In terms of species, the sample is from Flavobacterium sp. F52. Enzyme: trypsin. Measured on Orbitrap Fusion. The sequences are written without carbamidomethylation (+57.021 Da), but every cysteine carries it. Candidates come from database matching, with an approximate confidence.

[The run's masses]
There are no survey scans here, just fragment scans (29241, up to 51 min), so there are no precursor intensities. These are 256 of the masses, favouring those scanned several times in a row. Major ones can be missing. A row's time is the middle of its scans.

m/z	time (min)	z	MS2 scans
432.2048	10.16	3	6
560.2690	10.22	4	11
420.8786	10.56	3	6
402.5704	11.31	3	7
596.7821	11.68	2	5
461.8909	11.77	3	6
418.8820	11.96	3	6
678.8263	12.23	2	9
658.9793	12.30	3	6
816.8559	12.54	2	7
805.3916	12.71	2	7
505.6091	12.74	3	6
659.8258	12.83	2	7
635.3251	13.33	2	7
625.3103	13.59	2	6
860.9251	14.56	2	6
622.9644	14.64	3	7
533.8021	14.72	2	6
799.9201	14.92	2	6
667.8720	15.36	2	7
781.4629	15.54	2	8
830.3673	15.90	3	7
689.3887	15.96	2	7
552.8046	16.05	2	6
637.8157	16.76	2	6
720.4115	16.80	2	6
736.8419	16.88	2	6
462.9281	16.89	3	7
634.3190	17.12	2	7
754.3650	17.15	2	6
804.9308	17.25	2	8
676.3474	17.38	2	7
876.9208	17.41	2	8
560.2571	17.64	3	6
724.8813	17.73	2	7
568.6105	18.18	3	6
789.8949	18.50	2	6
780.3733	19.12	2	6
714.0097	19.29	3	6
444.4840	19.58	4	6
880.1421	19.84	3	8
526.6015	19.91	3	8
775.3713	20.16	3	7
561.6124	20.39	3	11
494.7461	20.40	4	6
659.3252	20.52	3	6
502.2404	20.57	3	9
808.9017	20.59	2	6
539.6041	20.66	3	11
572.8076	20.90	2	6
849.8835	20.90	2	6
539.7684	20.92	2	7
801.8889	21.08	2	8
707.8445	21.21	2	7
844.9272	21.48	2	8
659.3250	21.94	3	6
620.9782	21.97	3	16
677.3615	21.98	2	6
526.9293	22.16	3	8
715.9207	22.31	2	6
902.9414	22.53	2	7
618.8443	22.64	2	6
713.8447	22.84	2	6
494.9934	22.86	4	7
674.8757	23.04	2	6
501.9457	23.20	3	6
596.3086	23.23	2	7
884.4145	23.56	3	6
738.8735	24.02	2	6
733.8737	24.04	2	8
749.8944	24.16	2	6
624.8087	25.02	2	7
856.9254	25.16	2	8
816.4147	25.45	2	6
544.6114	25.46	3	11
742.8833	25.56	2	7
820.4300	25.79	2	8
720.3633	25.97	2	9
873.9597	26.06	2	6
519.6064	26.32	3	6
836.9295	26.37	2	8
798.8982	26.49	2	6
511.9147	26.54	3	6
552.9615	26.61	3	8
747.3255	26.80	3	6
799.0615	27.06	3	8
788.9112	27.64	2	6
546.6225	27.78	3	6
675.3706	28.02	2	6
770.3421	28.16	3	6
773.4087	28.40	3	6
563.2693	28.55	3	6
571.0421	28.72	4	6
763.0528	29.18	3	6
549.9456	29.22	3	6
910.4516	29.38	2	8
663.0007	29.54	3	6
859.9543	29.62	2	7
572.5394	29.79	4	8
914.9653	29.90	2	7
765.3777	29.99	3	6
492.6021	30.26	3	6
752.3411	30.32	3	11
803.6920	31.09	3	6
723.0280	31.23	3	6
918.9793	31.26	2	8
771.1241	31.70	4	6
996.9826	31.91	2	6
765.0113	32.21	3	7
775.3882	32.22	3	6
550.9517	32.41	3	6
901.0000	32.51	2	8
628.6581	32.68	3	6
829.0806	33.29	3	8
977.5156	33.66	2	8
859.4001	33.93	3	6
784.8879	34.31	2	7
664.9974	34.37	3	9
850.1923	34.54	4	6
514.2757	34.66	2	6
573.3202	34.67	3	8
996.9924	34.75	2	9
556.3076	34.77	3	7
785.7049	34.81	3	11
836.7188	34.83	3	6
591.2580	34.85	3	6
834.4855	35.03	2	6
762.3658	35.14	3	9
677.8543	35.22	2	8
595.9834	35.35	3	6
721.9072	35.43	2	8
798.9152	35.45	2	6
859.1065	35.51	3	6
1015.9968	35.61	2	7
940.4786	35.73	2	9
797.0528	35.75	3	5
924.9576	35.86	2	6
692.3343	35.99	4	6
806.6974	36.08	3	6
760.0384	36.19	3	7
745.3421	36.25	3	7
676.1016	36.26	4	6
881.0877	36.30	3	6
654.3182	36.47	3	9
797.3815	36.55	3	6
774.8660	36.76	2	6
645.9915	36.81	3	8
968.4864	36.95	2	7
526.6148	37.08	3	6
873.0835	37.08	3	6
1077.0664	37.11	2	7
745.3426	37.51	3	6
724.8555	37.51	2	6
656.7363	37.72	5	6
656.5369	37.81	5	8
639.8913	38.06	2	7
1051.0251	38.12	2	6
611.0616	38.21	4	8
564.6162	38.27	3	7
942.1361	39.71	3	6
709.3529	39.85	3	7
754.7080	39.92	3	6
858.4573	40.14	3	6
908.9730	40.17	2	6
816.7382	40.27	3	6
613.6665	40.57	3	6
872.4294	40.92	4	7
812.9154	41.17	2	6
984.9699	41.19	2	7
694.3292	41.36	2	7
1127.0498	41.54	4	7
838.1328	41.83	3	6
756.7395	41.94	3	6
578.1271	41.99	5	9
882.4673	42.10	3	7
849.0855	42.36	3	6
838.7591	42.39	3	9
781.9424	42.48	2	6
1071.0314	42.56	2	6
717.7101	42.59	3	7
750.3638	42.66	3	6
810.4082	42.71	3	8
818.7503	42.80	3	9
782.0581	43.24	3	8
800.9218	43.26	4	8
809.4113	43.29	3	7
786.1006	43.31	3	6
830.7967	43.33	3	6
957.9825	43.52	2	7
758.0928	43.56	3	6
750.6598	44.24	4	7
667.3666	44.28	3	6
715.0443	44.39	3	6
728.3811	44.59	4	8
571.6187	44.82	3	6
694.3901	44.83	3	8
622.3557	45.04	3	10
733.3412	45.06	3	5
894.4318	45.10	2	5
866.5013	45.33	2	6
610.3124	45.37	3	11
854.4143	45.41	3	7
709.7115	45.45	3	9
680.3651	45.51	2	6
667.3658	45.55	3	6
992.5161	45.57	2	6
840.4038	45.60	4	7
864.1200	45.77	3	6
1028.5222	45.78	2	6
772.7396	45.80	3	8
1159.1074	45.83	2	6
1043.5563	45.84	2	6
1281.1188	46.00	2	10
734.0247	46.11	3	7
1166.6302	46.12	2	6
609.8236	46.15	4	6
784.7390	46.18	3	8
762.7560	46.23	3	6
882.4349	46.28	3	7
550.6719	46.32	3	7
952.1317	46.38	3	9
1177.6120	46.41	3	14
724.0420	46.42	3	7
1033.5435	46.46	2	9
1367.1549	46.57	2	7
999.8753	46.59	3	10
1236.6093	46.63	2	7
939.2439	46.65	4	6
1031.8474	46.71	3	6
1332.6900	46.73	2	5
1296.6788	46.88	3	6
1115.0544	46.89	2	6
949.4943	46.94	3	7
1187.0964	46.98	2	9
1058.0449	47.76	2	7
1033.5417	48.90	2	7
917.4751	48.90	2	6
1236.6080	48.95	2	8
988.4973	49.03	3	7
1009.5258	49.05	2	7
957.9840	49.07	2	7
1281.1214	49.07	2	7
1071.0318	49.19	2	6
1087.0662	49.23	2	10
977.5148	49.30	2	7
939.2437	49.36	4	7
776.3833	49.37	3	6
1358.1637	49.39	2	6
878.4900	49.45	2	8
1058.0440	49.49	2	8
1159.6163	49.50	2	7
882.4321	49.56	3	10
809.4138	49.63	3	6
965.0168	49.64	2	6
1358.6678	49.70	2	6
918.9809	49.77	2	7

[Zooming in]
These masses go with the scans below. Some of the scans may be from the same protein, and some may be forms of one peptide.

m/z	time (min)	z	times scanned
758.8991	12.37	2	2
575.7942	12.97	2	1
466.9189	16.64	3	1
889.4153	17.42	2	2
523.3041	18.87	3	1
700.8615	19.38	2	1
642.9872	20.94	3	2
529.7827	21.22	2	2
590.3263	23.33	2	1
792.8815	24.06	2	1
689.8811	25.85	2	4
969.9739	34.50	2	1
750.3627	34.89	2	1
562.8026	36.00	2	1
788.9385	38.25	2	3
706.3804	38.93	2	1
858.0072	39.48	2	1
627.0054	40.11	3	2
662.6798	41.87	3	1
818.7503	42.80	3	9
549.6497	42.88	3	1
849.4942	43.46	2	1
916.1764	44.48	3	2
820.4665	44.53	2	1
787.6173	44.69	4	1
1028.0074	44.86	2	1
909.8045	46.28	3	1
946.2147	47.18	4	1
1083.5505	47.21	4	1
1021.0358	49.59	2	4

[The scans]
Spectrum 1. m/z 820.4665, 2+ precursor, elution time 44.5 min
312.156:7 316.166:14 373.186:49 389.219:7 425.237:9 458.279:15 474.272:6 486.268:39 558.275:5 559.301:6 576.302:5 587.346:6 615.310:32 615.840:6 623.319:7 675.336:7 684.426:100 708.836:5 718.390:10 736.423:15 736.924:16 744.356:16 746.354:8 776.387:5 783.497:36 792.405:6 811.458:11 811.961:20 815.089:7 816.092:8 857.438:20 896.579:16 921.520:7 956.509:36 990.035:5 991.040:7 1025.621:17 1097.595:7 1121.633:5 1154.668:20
Matched peaks: y6 at 684.426, y7 +V at 783.497, y8 +L at 896.579, y9 +E at 1025.621, y10 +E at 1154.668, y13(2+) +FGI at 736.423, b3 +PAF at 316.166, b4 +G at 373.186, b5 +I at 486.268, b6 +E at 615.310, b7 +E at 744.356, b8 +L at 857.438, b9 +V at 956.509, precursor-18(2+) at 811.458, precursor-17(2+) at 811.961, int(PVD) at 312.156, int(AFGI) at 389.219, int(PVDI) at 425.237, y13(2+) isotope at 736.924
Possible sequences:
  PAFGIEELVPVDIIK - 99%
Protein: Phosphate-selective porin O and P (BB050_02399, A0AAC9GJU8, Flavobacterium anhuiense)

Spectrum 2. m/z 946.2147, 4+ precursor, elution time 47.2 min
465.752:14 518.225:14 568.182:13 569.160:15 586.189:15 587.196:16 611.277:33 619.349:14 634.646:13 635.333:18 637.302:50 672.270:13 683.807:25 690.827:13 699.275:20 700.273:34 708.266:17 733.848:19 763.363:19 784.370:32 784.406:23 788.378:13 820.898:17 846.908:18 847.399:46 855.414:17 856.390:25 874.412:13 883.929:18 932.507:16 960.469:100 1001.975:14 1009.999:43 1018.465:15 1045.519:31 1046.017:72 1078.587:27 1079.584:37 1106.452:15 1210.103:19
Matched peaks: y6 at 637.302, y7 +F at 784.370, y8 +A at 855.414, y9 +Y at 1018.465, y17(2+) at 960.469, y18(2+) +V at 1009.999, y19(2+) +A at 1045.519, b7 at 708.266, b11 at 1106.452, y19(2+) isotope at 1046.017
Possible sequences:
  GFGDAEMQGVNLFVNLAVPIADKTEFYAFGGSNFR - 90%

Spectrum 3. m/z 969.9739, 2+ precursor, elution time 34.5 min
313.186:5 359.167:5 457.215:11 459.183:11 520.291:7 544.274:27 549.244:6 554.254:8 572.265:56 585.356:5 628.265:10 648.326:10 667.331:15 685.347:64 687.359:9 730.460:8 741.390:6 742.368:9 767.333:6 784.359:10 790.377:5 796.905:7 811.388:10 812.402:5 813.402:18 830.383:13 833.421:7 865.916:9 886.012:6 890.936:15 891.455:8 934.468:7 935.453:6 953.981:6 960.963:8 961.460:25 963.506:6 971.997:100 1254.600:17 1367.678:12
Matched peaks: y6 at 648.326, y7 +Y at 811.388, y12 at 1254.600, y13 +I at 1367.678, y16(2+) +GQI at 833.421, b8 at 741.390, b6-17 at 554.254, b7-17 at 667.331, precursor-17(2+) at 960.963, precursor-17(2+) isotope at 961.460
Possible sequences:
  ASNGQIIGASEVYESVSAR picked at isotope +1 - 75%

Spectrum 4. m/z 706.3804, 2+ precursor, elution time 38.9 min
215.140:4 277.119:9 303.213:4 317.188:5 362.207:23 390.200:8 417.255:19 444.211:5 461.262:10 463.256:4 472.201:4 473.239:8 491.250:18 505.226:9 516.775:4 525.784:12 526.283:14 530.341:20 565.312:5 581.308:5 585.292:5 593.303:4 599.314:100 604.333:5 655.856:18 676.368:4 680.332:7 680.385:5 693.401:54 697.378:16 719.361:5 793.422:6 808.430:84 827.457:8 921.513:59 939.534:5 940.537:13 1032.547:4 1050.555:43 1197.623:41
Matched peaks: y2 +RK at 303.213, y3 +N at 417.255, y4 +L at 530.341, y5 +Y at 693.401, y6 +D at 808.430, y7 +L at 921.513, y7(2+) at 461.262, y8 +E at 1050.555, y8(2+) at 525.784, y9 +F at 1197.623, y9(2+) at 599.314, y10(2+) +L at 655.856, b2 +TL at 215.140, b3 +F at 362.207, b4 +E at 491.250, b5 +L at 604.333, b6 +D at 719.361, y5-17 at 676.368, y8-18 at 1032.547, y8-18(2+) at 516.775, b4-18 at 473.239, a4 at 463.256, precursor-18(2+) at 697.378, int(FE) at 277.119, int(LFE) at 390.200, int(FELD) at 505.226, y8(2+) isotope at 526.283
Possible sequences:
  TLFELDYLNRK - 99%

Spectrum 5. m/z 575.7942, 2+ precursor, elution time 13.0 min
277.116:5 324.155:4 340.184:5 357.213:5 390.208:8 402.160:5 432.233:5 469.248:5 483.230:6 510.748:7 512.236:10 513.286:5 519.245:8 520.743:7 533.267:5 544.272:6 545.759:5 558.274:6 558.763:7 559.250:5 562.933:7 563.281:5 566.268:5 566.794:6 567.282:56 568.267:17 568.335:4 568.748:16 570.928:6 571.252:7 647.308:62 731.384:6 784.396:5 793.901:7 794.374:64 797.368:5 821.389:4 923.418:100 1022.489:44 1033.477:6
Matched peaks: y3 +QSR at 390.208, y4 +E at 519.245, y6 +AG at 647.308, y6(2+) at 324.155, y7 +F at 794.374, y8 +E at 923.418, y9 +V at 1022.489, b3 +KVE at 357.213, y5-17 at 559.250, b3-17 at 340.184, precursor-18(2+) at 566.794, precursor-17(2+) at 567.282, int(EF) at 277.116, int(GEQS) at 402.160
Possible sequences:
  KVEFAGEQSR - 99%

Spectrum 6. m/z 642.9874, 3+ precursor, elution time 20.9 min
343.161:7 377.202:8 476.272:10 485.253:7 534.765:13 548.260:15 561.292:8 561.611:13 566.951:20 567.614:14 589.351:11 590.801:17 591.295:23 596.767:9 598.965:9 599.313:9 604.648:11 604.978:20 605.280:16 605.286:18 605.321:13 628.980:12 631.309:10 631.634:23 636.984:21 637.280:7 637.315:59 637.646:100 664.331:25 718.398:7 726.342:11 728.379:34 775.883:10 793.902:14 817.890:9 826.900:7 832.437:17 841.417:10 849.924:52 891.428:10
Matched peaks: y3 +TEK at 377.202, y4 +V at 476.272, y5 +I at 589.351, y6 +E at 718.398, y7 +N at 832.437, y8(2+) +H at 485.253, y10(2+) +PN at 590.801, y11(2+) +F at 664.331, y12(2+) +K at 728.379, y14(2+) +NE at 849.924, y14(3+) at 566.951, y15(3+) +L at 604.648, b3 +DLN at 343.161, b9(2+) at 548.260, b10(2+) +N at 605.286, b12(2+) +EI at 726.342, b13(2+) +V at 775.883, y14-17(2+) at 841.417, b10-17(2+) at 596.767, b14-17(2+) at 817.890, precursor-18(3+) at 636.984, precursor-17(3+) at 637.315, y15(3+) isotope at 604.978, precursor-17(3+) isotope at 637.646
Possible sequences:
  DLNEKFPNHNEIVTEK - 99%

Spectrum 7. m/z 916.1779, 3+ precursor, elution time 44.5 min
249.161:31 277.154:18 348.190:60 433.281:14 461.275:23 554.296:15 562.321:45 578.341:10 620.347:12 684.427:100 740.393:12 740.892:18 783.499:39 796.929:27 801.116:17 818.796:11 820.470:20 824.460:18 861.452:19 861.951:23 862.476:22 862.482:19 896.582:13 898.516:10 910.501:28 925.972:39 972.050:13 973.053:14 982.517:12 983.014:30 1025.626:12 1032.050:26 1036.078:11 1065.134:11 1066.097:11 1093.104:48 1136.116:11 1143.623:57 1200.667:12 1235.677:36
Compared with scan 1, this peptide measures about 1106.59 Da heavier. Shared peaks include that scan's y6, y7, y8 and y9.
Matched peaks: y6 at 684.427, y7 +V at 783.499, y8 +L at 896.582, y9 +E at 1025.626, y15(2+) at 820.470, y16(2+) +R at 898.516, y17(2+) +F at 972.050, y18(2+) +Q at 1036.078, y20(2+) +GG at 1093.104, y21(2+) +T at 1143.623, y23(2+) +AL at 1235.677, b2 +YI at 277.154, b3 +A at 348.190, b4 +L at 461.275, b5 +T at 562.321, b10(2+) at 554.296, b14(2+) at 740.393, b15(2+) +I at 796.929, b16(2+) +E at 861.452, b17(2+) +E at 925.972, b18(2+) +L at 982.517, b19(2+) +V at 1032.050, a2 at 249.161, a4 at 433.281, precursor-17(3+) at 910.501, b14(2+) isotope at 740.892, b16(2+) isotope at 861.951
Possible sequences:
  YIALTGGQFRPAFGIEELVPVDIIK - 99%
Protein: Phosphate-selective porin O and P (BB050_02399, A0AAC9GJU8, Flavobacterium anhuiense)

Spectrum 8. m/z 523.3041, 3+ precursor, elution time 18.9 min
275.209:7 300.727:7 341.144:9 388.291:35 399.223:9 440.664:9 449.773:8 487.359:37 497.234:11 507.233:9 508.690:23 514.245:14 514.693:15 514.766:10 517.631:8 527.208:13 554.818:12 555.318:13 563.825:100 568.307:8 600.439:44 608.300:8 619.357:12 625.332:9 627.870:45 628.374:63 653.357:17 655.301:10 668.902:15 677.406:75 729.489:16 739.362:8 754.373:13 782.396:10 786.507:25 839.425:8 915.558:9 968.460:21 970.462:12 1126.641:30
Matched peaks: y2 +KK at 275.209, y3 +I at 388.291, y4 +V at 487.359, y5 +I at 600.439, y5(2+) at 300.727, y6 +E at 729.489, y7 +G at 786.507, y8 +E at 915.558, y10 +PN at 1126.641, y10(2+) at 563.825, y11(2+) +K at 627.870, y12(2+) +V at 677.406, b6 at 653.357, b7 +E at 782.396, b8 +G at 839.425, b9 +E at 968.460, y8-17(2+) at 449.773, y10-18(2+) at 554.818, y10-17(2+) at 555.318, y11-17(2+) at 619.357, y12-17(2+) at 668.902, precursor-17(3+) at 517.631, int(PNE) at 341.144, int(GEIV) at 399.223, int(PNEGE) at 527.208, y11(2+) isotope at 628.374
Possible sequences:
  DVVKPNEGEIVIKK - 99%

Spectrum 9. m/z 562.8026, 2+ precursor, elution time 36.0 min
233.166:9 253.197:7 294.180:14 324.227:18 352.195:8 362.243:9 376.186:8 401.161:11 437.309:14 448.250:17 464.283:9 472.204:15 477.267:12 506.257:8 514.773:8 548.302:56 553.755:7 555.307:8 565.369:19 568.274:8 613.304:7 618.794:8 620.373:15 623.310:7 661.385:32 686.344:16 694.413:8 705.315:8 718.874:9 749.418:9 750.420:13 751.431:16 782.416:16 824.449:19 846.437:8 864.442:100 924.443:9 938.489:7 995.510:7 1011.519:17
Matched peaks: y2 +FK at 294.180, y4 +AV at 464.283, y6 +GV at 620.373, y7 +E at 749.418, y8 +D at 864.442, y9 +F at 1011.519, y9(2+) at 506.257, b3 +LFD at 376.186, y8-18 at 846.437, a2 at 233.166
Possible sequences:
  LFDEGVAVFK - 99%

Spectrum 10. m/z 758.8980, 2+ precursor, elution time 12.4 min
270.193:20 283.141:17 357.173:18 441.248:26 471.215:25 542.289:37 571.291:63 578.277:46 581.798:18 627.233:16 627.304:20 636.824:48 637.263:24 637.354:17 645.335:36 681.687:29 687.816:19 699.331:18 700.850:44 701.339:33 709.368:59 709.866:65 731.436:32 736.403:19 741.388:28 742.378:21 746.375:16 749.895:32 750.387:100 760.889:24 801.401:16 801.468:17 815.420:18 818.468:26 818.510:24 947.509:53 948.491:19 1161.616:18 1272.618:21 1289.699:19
Matched peaks: y7 at 731.436, y8 +S at 818.468, y9 +E at 947.509, y12(2+) +ENV at 645.335, y13(2+) +Q at 709.368, b3 +VQE at 357.173, b4 +N at 471.215, b6 +VE at 699.331, y12-17 at 1272.618, y12-17(2+) at 636.824, y13-17(2+) at 700.850, b12-18(2+) at 627.304, precursor-18(2+) at 749.895, precursor-17(2+) at 750.387, y13(2+) isotope at 709.866
Possible sequences:
  VQENVESGKNSVVK - 99%

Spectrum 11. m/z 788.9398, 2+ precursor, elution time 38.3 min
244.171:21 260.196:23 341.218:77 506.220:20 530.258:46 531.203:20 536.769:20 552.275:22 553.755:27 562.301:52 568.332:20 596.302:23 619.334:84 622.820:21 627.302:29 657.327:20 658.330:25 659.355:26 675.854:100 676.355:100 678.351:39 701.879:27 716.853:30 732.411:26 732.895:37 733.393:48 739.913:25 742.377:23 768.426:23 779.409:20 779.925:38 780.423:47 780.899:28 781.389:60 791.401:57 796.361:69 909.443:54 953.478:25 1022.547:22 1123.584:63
Matched peaks: y4 at 530.258, y6 +HE at 796.361, y7 +L at 909.443, y8 +L at 1022.547, y9 +T at 1123.584, y9(2+) at 562.301, y11(2+) +NI at 675.854, y12(2+) +L at 732.411, b3 +LLN at 341.218, precursor-18(2+) at 779.925, precursor-17(2+) at 780.423, y11(2+) isotope at 676.355
Possible sequences:
  LLNITLLHEYGYK - 99%
Protein: MerR family transcriptional regulator (NU08_3290, A0A444VVP8, Flavobacterium anhuiense)

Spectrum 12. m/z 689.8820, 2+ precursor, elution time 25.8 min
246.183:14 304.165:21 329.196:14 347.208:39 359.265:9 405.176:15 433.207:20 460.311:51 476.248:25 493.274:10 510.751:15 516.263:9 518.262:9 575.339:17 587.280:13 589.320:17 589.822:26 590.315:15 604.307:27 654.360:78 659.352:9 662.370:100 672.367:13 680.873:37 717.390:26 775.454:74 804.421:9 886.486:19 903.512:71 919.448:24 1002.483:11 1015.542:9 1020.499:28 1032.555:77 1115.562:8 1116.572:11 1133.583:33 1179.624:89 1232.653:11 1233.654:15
Matched peaks: y2 +VK at 246.183, y3 +L at 359.265, y4 +T at 460.311, y5 +D at 575.339, y6 +S at 662.370, y7 +L at 775.454, y8 +Q at 903.512, y9 +E at 1032.555, y10 +F at 1179.624, y10(2+) at 590.315, y11(2+) +K at 654.360, b3 +AKF at 347.208, b4 +E at 476.248, b5 +Q at 604.307, b6 +L at 717.390, b7 +S at 804.421, b8 +D at 919.448, b9 +T at 1020.499, b9(2+) at 510.751, b10 +L at 1133.583, b11 +V at 1232.653, y8-17 at 886.486, b3-18 at 329.196, b5-17 at 587.280, b9-18 at 1002.483, b10-18 at 1115.562, precursor-18(2+) at 680.873, int(FEQ) at 405.176, int(FEQL) at 518.262, b10-18 isotope at 1116.572, b11 isotope at 1233.654
Possible sequences:
  AKFEQLSDTLVK - 99%

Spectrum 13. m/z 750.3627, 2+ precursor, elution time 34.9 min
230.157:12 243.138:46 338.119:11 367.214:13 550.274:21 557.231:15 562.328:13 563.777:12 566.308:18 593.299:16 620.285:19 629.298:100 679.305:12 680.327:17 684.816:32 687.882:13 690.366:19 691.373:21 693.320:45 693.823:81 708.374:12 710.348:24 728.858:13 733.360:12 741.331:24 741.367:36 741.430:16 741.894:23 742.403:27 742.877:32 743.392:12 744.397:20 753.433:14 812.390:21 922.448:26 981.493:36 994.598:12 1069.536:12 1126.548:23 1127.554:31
Matched peaks: y5 at 680.327, y7 +EI at 922.448, y8 +F at 1069.536, y9 +G at 1126.548, y9(2+) at 563.777, y10(2+) +M at 629.298, y11(2+) +E at 693.823, b2 +IE at 243.138, y10-18(2+) at 620.285, y11-18(2+) at 684.816, precursor-18(2+) at 741.367, y9 isotope at 1127.554
Possible sequences:
  IEMGFEIDRFDK - 99%
Protein: Phosphate-selective porin O and P (BB050_02399, A0AAC9GJU8, Flavobacterium anhuiense)

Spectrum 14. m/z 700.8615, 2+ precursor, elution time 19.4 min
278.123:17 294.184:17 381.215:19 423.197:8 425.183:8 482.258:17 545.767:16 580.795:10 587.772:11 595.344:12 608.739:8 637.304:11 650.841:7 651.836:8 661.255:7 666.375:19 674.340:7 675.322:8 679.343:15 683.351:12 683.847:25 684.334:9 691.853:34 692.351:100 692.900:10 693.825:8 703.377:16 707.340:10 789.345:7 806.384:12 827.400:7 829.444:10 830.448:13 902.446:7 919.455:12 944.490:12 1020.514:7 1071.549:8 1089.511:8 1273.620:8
Matched peaks: y2 +FK at 294.184, y3 +S at 381.215, y4 +T at 482.258, y5 +I at 595.344, y6 +A at 666.375, y7 +Y at 829.444, y9 +QN at 1071.549, b7 at 806.384, b8 +I at 919.455, b9 +T at 1020.514, b7-17 at 789.345, b8-17 at 902.446, b10-18 at 1089.511, b10-17(2+) at 545.767, precursor-18(2+) at 691.853, precursor-17(2+) at 692.351
Possible sequences:
  KNSQNYAITSFK - 99%
Protein: MerR family transcriptional regulator (NU08_3290, A0A444VVP8, Flavobacterium anhuiense)

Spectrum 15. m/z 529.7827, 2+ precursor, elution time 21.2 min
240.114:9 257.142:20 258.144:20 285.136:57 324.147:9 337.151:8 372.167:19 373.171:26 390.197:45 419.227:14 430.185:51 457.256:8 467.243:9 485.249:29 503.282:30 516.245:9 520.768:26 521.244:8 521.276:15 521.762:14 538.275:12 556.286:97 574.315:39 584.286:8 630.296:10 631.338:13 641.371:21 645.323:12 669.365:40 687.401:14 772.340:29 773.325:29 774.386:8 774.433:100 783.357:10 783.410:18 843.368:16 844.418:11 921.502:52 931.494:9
Matched peaks: y3 +NEK at 390.197, y4 +I at 503.282, y5 +A at 574.315, y6 +I at 687.401, y7 +S at 774.433, y8 +F at 921.502, b2 +HF at 285.136, b3 +S at 372.167, b4 +I at 485.249, b5 +A at 556.286, b6 +I at 669.365, b7 +N at 783.410, y2-18 at 258.144, y3-17 at 373.171, b4-18 at 467.243, b5-18 at 538.275, a2 at 257.142, a4 at 457.256, a6 at 641.371, precursor-17(2+) at 521.276, int(FSIA) at 419.227
Possible sequences:
  HFSIAINEK - 99%

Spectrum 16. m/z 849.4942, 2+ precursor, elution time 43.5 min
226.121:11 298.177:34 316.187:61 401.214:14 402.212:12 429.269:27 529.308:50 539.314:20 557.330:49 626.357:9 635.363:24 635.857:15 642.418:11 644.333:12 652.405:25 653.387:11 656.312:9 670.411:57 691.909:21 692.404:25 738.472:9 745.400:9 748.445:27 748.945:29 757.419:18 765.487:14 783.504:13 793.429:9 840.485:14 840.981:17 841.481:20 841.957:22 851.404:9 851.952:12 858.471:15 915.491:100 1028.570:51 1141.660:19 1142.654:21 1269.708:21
Matched peaks: y3 +PER at 401.214, y4 +K at 529.308, y5 +D at 644.333, y6 +L at 757.419, y7 +T at 858.471, y8 +G at 915.491, y9 +L at 1028.570, y10 +I at 1141.660, y11 +Q at 1269.708, y11(2+) at 635.363, y12(2+) +L at 691.909, y13(2+) +L at 748.445, b3 +TTL at 316.187, b4 +L at 429.269, b5 +Q at 557.330, b6 +I at 670.411, b7 +L at 783.504, y11-18(2+) at 626.357, b3-18 at 298.177, b5-18 at 539.314, b6-18 at 652.405, b6-17 at 653.387, b7-18 at 765.487, a6 at 642.418, precursor-18(2+) at 840.485, precursor-17(2+) at 840.981, y12(2+) isotope at 692.404, y13(2+) isotope at 748.945, precursor-17(2+) isotope at 841.481, y10 isotope at 1142.654
Possible sequences:
  TTLLQILGTLDKPER - 99%

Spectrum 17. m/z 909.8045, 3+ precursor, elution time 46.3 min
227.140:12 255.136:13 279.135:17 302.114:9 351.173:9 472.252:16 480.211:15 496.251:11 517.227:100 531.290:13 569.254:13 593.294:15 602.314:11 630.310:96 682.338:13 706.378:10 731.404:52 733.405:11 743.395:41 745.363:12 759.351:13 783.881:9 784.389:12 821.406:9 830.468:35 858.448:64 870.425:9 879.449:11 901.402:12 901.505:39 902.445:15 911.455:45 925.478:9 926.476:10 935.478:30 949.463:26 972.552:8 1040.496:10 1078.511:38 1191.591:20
Matched peaks: y4 at 531.290, y6 +TV at 731.404, y7 +V at 830.468, y8 +A at 901.505, y9 +A at 972.552, y17(2+) at 935.478, b7 at 745.363, b8 +I at 858.448, y15-18(2+) at 821.406, y17-18(2+) at 926.476, int(PGGFI) at 472.252, int(PIDQD) at 569.254, int(PIDQDI) at 682.338
Possible sequences:
  WSLPGGFIPIDQDIDTAAVTVLNER - 90%

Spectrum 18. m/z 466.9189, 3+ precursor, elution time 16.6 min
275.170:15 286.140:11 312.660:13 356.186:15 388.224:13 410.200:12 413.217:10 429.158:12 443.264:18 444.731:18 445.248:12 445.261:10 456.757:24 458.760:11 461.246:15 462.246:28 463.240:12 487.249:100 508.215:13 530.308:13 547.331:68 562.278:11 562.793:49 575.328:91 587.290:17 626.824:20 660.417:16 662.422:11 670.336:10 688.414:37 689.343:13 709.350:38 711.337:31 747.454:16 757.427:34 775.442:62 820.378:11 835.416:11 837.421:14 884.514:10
Matched peaks: y3 +AGK at 275.170, y5 +PD at 487.249, y6(2+) +H at 312.660, y7 +S at 711.337, b4 at 462.246, b5 +I at 575.328, b6 +I at 688.414, b7 +S at 775.442, b7(2+) at 388.224, b8(2+) +H at 456.757, b10(2+) +PD at 562.793, b12(2+) +AG at 626.824, b7-18 at 757.427, a5 at 547.331, a6 at 660.417, a7 at 747.454, precursor-17(3+) at 461.246
Possible sequences:
  RTFGIISHPDAGK - 99%
Protein: Peptide chain release factor 3 (prfC, A0ABY0M6B8, Flavobacterium anhuiense)

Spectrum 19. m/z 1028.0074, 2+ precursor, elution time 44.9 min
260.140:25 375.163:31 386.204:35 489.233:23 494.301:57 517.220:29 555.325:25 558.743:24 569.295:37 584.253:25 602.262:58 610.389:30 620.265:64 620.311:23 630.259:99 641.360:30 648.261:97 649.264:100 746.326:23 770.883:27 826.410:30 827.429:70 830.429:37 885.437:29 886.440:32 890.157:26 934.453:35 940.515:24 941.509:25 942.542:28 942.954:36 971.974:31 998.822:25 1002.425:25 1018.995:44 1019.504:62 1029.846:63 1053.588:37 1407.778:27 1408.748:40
Matched peaks: y4 at 494.301, y5 +F at 641.360, y7 +EG at 827.429, y8 +I at 940.515, y9 +I at 1053.588, y12 +PQE at 1407.778, y16(2+) at 885.437, y17(2+) +N(+0.98) at 942.954, b6 at 517.220, b7 +M at 648.261, b10 +PQE at 1002.425, y17-17(2+) at 934.453, b7-18 at 630.259, a7 at 620.265, precursor-18(2+) at 1018.995, precursor-17(2+) at 1019.504
Possible sequences:
  IGN(+0.98)SGSMPQEIIEGFAYLK - 90%

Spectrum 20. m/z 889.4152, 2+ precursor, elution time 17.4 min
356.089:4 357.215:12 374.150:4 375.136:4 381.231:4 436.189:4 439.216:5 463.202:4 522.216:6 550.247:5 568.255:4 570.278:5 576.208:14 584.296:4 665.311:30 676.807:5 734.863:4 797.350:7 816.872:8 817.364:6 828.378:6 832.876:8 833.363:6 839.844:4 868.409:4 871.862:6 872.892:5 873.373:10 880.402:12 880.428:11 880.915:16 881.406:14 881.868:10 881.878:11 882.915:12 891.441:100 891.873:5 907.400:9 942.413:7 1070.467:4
Matched peaks: y3 +YEK at 439.216, y4 +E at 568.255, y5 +P at 665.311, y6 +Y at 828.378, y7 +N at 942.413, y8 +Q at 1070.467, y13(2+) at 832.876, b3 +IKD at 357.215, y4-18 at 550.247, y7-17(2+) at 463.202, precursor-18(2+) at 880.402, precursor-17(2+) at 880.915
Possible sequences:
  IKDYSTQNYPEYEK - 99%

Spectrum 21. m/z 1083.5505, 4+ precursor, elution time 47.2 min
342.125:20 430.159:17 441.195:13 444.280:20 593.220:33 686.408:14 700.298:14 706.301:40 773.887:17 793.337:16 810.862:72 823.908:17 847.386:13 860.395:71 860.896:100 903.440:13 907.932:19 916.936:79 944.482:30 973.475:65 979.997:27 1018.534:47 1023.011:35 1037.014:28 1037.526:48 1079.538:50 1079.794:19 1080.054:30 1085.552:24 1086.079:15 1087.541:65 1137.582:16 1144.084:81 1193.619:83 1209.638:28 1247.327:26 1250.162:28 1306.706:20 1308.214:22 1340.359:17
Matched peaks: no assignments
Possible sequences: no confident match

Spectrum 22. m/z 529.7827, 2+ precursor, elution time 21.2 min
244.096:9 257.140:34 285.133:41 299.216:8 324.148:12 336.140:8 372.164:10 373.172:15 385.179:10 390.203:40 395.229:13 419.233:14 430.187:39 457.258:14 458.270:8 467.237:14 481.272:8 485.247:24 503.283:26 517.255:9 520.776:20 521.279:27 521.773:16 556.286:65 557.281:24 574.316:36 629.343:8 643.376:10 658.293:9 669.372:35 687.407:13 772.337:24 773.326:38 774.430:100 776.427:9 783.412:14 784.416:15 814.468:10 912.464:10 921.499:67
Same precursor as scan 15 and at about the same time. Shared peaks include that scan's b6, b7, y3, y4, y5, y6, y7 and y8.
Matched peaks: y3 +NEK at 390.203, y4 +I at 503.283, y5 +A at 574.316, y6 +I at 687.407, y7 +S at 774.430, y8 +F at 921.499, b2 +HF at 285.133, b3 +S at 372.164, b4 +I at 485.247, b5 +A at 556.286, b6 +I at 669.372, b7 +N at 783.412, b8 +E at 912.464, y3-17 at 373.172, b4-18 at 467.237, a2 at 257.140, precursor-18(2+) at 520.776, precursor-17(2+) at 521.279
Possible sequences:
  HFSIAINEK - 99%

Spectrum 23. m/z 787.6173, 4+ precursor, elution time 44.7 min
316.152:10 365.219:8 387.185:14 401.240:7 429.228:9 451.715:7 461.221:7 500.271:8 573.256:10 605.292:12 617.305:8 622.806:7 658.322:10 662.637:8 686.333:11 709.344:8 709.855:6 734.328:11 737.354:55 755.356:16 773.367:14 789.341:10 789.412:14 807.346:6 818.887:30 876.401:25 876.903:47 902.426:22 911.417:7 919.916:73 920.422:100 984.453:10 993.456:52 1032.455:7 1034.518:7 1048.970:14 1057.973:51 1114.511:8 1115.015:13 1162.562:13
Matched peaks: y3 +AFK at 365.219, y5 +HD at 617.305, y8 +DHY at 1032.455, y10(2+) +VL at 622.806, y11(2+) +A at 658.322, y13(2+) +GT at 737.354, y14(2+) +Y at 818.887, y15(2+) +D at 876.401, y16(2+) +S at 919.916, y17(2+) +F at 993.456, y17(3+) at 662.637, y18(2+) +E at 1057.973, y19(2+) +I at 1114.511, b3 +LSD at 316.152, b4 +I at 429.228, b5 +A at 500.271, b7 +AD at 686.333, b8 +S at 773.367, b9 +F at 920.422, b11 +IE at 1162.562, y16-17(2+) at 911.417, y17-18(2+) at 984.453, y18-18(2+) at 1048.970, b8-18 at 755.356, b9-18 at 902.426, a4 at 401.240, int(SDIA) at 387.185, y15(2+) isotope at 876.903, y19(2+) isotope at 1115.015
Possible sequences:
  LSDIAADSFIEFSDYGTAVLDHYHDAFK - 99%

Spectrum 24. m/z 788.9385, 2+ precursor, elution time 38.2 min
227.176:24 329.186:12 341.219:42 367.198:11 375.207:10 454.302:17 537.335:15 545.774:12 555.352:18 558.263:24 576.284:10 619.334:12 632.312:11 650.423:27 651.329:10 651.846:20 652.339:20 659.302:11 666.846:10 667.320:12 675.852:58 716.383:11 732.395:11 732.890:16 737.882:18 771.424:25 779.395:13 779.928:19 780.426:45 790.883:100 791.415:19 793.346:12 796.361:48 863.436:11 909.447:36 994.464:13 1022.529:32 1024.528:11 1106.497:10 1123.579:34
The same precursor as scan 11 and at about the same time. The peaks in common include scan 11's b3, y6, y7, y8, y9, y11(2+) and y12(2+).
Matched peaks: y3 +GYK at 367.198, y5 +EY at 659.302, y6 +H at 796.361, y7 +L at 909.447, y8 +L at 1022.529, y9 +T at 1123.579, y11(2+) +NI at 675.852, y12(2+) +L at 732.395, b2 +LL at 227.176, b3 +N at 341.219, b4 +I at 454.302, b5 +T at 555.352, y11-18(2+) at 666.846, b5-18 at 537.335, b6-18 at 650.423, precursor-18(2+) at 779.928, precursor-17(2+) at 780.426, y12(2+) isotope at 732.890
Possible sequences:
  LLNITLLHEYGYK - 99%
Protein: MerR family transcriptional regulator (NU08_3290, A0A444VVP8, Flavobacterium anhuiense)

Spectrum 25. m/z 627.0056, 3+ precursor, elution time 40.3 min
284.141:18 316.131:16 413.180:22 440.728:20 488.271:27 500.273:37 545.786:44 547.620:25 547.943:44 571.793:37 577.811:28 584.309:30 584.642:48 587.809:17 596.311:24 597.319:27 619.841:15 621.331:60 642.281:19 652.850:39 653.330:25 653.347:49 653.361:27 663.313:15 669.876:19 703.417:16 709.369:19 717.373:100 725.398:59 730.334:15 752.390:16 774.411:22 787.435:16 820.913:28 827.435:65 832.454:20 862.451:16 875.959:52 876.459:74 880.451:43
Matched peaks: y9(2+) at 577.811, y11(2+) +IA at 669.876, y13(2+) +WE at 827.435, y14(2+) +P at 875.959, y14(3+) at 584.309, b6 at 725.398, b7 +H at 862.451, b8(2+) +L at 488.271, b9(2+) +D at 545.786, b10(2+) +T at 596.311, b11(2+) +L at 652.850, b12(2+) +E at 717.373, y8-18(2+) at 500.273, precursor-17(3+) at 621.331, int(PW) at 284.141, int(WE) at 316.131, int(PWE) at 413.180, y14(3+) isotope at 584.642, b11(2+) isotope at 653.347, y14(2+) isotope at 876.459
Possible sequences:
  KPWEIAHLDTLELWK - 99%

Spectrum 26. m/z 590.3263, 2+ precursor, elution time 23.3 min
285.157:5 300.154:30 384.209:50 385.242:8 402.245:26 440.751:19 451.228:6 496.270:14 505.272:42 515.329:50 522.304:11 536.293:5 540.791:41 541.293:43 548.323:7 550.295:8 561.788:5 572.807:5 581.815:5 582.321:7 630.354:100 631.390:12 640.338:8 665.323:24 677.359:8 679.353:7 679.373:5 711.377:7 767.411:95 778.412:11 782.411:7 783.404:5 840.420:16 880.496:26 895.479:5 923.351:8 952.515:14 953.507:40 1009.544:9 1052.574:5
Matched peaks: y3 +LNR at 402.245, y4 +I at 515.329, y5 +D at 630.354, b3 +GVQ at 285.157, b6 +PPA at 550.295, b7 +D at 665.323, b8 +I at 778.412, a6 at 522.304, precursor-17(2+) at 581.815, int(ADI) at 300.154, precursor-17(2+) isotope at 582.321
Possible sequences:
  GVQPPADILNR - 90%
Protein: Helix-turn-helix transcriptional regulator (UN65_10215, A0AAI8CGE6, Flavobacterium columnare)

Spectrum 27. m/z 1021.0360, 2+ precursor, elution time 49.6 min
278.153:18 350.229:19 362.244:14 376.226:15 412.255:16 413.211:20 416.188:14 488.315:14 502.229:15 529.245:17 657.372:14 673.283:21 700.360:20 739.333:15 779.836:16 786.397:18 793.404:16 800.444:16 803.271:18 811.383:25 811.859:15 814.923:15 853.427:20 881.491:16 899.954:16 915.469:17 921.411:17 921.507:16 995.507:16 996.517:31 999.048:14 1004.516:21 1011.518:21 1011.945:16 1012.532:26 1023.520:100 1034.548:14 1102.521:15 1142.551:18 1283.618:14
Matched peaks: no assignments
Possible sequences: not identified

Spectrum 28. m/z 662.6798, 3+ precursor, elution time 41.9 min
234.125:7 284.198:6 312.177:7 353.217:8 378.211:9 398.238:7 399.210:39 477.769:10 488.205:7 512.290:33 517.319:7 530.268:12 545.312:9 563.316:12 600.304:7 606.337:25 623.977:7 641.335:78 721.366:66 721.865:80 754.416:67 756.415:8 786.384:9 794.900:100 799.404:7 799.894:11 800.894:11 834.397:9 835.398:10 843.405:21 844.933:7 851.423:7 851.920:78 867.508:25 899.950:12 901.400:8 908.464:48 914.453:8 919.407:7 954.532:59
Matched peaks: y2 +HR at 312.177, y3 +S at 399.210, y4 +I at 512.290, y5 +E at 641.335, y6 +L at 754.416, y7 +I at 867.508, y8 +S at 954.532, y8(2+) at 477.769, y11(2+) +SGL at 606.337, y15(2+) at 851.423, b3 +AVL at 284.198, b4 +N at 398.238, b5 +F at 545.312, b8-18 at 843.405, b9-17 at 901.400, y15(2+) isotope at 851.920
Possible sequences:
  AVLNFNDSGLSILEISHR picked at isotope +1 - 90%

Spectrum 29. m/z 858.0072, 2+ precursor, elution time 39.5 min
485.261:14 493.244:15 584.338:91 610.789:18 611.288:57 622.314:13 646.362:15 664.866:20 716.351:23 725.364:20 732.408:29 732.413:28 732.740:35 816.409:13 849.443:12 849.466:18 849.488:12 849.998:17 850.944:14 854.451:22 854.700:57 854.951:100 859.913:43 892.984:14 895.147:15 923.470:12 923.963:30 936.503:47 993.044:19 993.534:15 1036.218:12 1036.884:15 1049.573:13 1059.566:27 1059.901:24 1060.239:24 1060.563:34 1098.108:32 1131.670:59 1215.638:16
Matched peaks: y11 at 1131.670, b5 at 584.338, precursor-17(2+) at 849.488
Possible sequences:
  NKIEVPVYAIGGITLK - 60%

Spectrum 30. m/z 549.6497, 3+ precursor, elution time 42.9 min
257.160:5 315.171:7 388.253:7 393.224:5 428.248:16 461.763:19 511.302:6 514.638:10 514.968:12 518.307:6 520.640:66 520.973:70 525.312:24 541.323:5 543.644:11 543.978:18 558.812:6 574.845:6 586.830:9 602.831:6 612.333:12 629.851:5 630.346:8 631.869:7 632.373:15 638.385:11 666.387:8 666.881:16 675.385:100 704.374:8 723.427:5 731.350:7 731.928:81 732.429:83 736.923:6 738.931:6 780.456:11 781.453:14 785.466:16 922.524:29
Matched peaks: y3 +LQK at 388.253, y4 +H at 525.312, y6 +FL at 785.466, y7 +H at 922.524, y7(2+) at 461.763, y8(2+) +I at 518.307, y9(2+) +L at 574.845, y10(2+) +N at 631.869, y11(2+) +S at 675.385, y12(2+) +I at 731.928, y13(2+) +P at 780.456, y13(3+) at 520.640, b6 at 612.333, b11(2+) at 630.346, y2-18 at 257.160, y11-18(2+) at 666.387, precursor-18(3+) at 543.644, precursor-17(3+) at 543.978, int(ISNL) at 428.248, int(LIHF) at 511.302, int(PISNLI) at 638.385, y13(3+) isotope at 520.973, y12(2+) isotope at 732.429
Possible sequences:
  SPISNLIHFLHLQK - 99%

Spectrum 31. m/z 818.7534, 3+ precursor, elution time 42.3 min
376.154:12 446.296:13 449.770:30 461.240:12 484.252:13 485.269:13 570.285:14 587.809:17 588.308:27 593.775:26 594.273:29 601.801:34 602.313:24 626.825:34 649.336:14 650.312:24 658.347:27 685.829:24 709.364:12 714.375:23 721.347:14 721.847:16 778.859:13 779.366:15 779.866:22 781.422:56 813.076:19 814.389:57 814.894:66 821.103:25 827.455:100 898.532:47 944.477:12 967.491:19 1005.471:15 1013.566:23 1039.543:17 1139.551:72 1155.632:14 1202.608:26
Matched peaks: y9 at 898.532, y9(2+) at 449.770, y10 +D at 1013.566, y12 +AA at 1155.632, b10(2+) at 593.775, b11(2+) +L at 650.312, b12(2+) +A at 685.829, b13(2+) +A at 721.347, b14(2+) +D at 778.859, precursor-17(3+) at 813.076, b10(2+) isotope at 594.273, b13(2+) isotope at 721.847, b14(2+) isotope at 779.366, b14(2+) 2nd isotope at 779.866
Possible sequences:
  SDIHFEITQDLAADPGGNTVILK - 60%
  KEAGVTAGLPDYINGWGFMVVTK picked at isotope +1 - 15%
The fragments do not clearly separate these candidates.

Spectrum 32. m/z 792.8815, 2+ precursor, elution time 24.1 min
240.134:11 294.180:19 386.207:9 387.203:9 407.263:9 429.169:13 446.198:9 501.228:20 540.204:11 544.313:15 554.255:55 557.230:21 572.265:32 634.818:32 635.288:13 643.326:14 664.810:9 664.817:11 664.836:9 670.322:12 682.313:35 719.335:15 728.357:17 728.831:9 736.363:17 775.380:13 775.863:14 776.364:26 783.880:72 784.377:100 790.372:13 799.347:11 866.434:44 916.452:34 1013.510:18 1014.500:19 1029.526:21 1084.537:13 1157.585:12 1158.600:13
Matched peaks: y4 at 554.255, y5 +Q at 682.313, y7 +AI at 866.434, y8 +F at 1013.510, y9 +A at 1084.537, y12(2+) +KQD at 728.357, b3 +EKQ at 386.207, b4 +D at 501.228, b5 +A at 572.265, b6 +F at 719.335, b7 +A at 790.372, b2-18 at 240.134, precursor-18(2+) at 783.880, precursor-17(2+) at 784.377
Possible sequences:
  EKQDAFAIQSYER - 99%

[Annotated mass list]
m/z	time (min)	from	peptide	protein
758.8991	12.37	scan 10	VQENVESGKNSVVK	-
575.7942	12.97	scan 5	KVEFAGEQSR	-
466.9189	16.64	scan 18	RTFGIISHPDAGK	prfC
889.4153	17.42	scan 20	IKDYSTQNYPEYEK	-
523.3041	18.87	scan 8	DVVKPNEGEIVIKK	-
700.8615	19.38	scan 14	KNSQNYAITSFK	MerR family transcriptional regulator (A0A444VVP8)
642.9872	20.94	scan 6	DLNEKFPNHNEIVTEK	-
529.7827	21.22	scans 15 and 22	HFSIAINEK	-
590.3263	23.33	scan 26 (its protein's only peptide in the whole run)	GVQPPADILNR	Helix-turn-helix transcriptional regulator (A0AAI8CGE6) (rests on one peptide)
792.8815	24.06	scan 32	EKQDAFAIQSYER	-
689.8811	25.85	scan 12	AKFEQLSDTLVK	-
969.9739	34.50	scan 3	ASNGQIIGASEVYESVSAR picked at isotope +1 (uncertain)	-
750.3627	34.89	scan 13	IEMGFEIDRFDK	Phosphate-selective porin O and P (A0AAC9GJU8)
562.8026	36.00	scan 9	LFDEGVAVFK	-
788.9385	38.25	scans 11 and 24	LLNITLLHEYGYK	MerR family transcriptional regulator (A0A444VVP8)
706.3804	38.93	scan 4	TLFELDYLNRK	-
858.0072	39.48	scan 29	NKIEVPVYAIGGITLK (uncertain)	-
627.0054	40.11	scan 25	KPWEIAHLDTLELWK	-
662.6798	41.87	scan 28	AVLNFNDSGLSILEISHR picked at isotope +1	-
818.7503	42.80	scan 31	SDIHFEITQDLAADPGGNTVILK (uncertain)	-
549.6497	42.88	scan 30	SPISNLIHFLHLQK	-
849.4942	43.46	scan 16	TTLLQILGTLDKPER	-
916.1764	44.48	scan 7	YIALTGGQFRPAFGIEELVPVDIIK	Phosphate-selective porin O and P (A0AAC9GJU8)
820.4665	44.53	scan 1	PAFGIEELVPVDIIK	Phosphate-selective porin O and P (A0AAC9GJU8)
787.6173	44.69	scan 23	LSDIAADSFIEFSDYGTAVLDHYHDAFK	-
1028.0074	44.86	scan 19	IGN(+0.98)SGSMPQEIIEGFAYLK	-
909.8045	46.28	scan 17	WSLPGGFIPIDQDIDTAAVTVLNER	-
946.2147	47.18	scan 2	GFGDAEMQGVNLFVNLAVPIADKTEFYAFGGSNFR	-
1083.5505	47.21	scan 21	no label	-
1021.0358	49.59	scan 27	no label	-

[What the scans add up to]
- Scans 1, 7 and 13: 3 peptides of Phosphate-selective porin O and P (BB050_02399, A0AAC9GJU8, Flavobacterium anhuiense). These scans cover residues 124-148 and 349-360 of its 381 residues.
- Scans 11, 14 and 24: 2 peptides of MerR family transcriptional regulator (NU08_3290, A0A444VVP8, Flavobacterium anhuiense). These scans cover residues 55-67 and 90-101 of its 299 residues.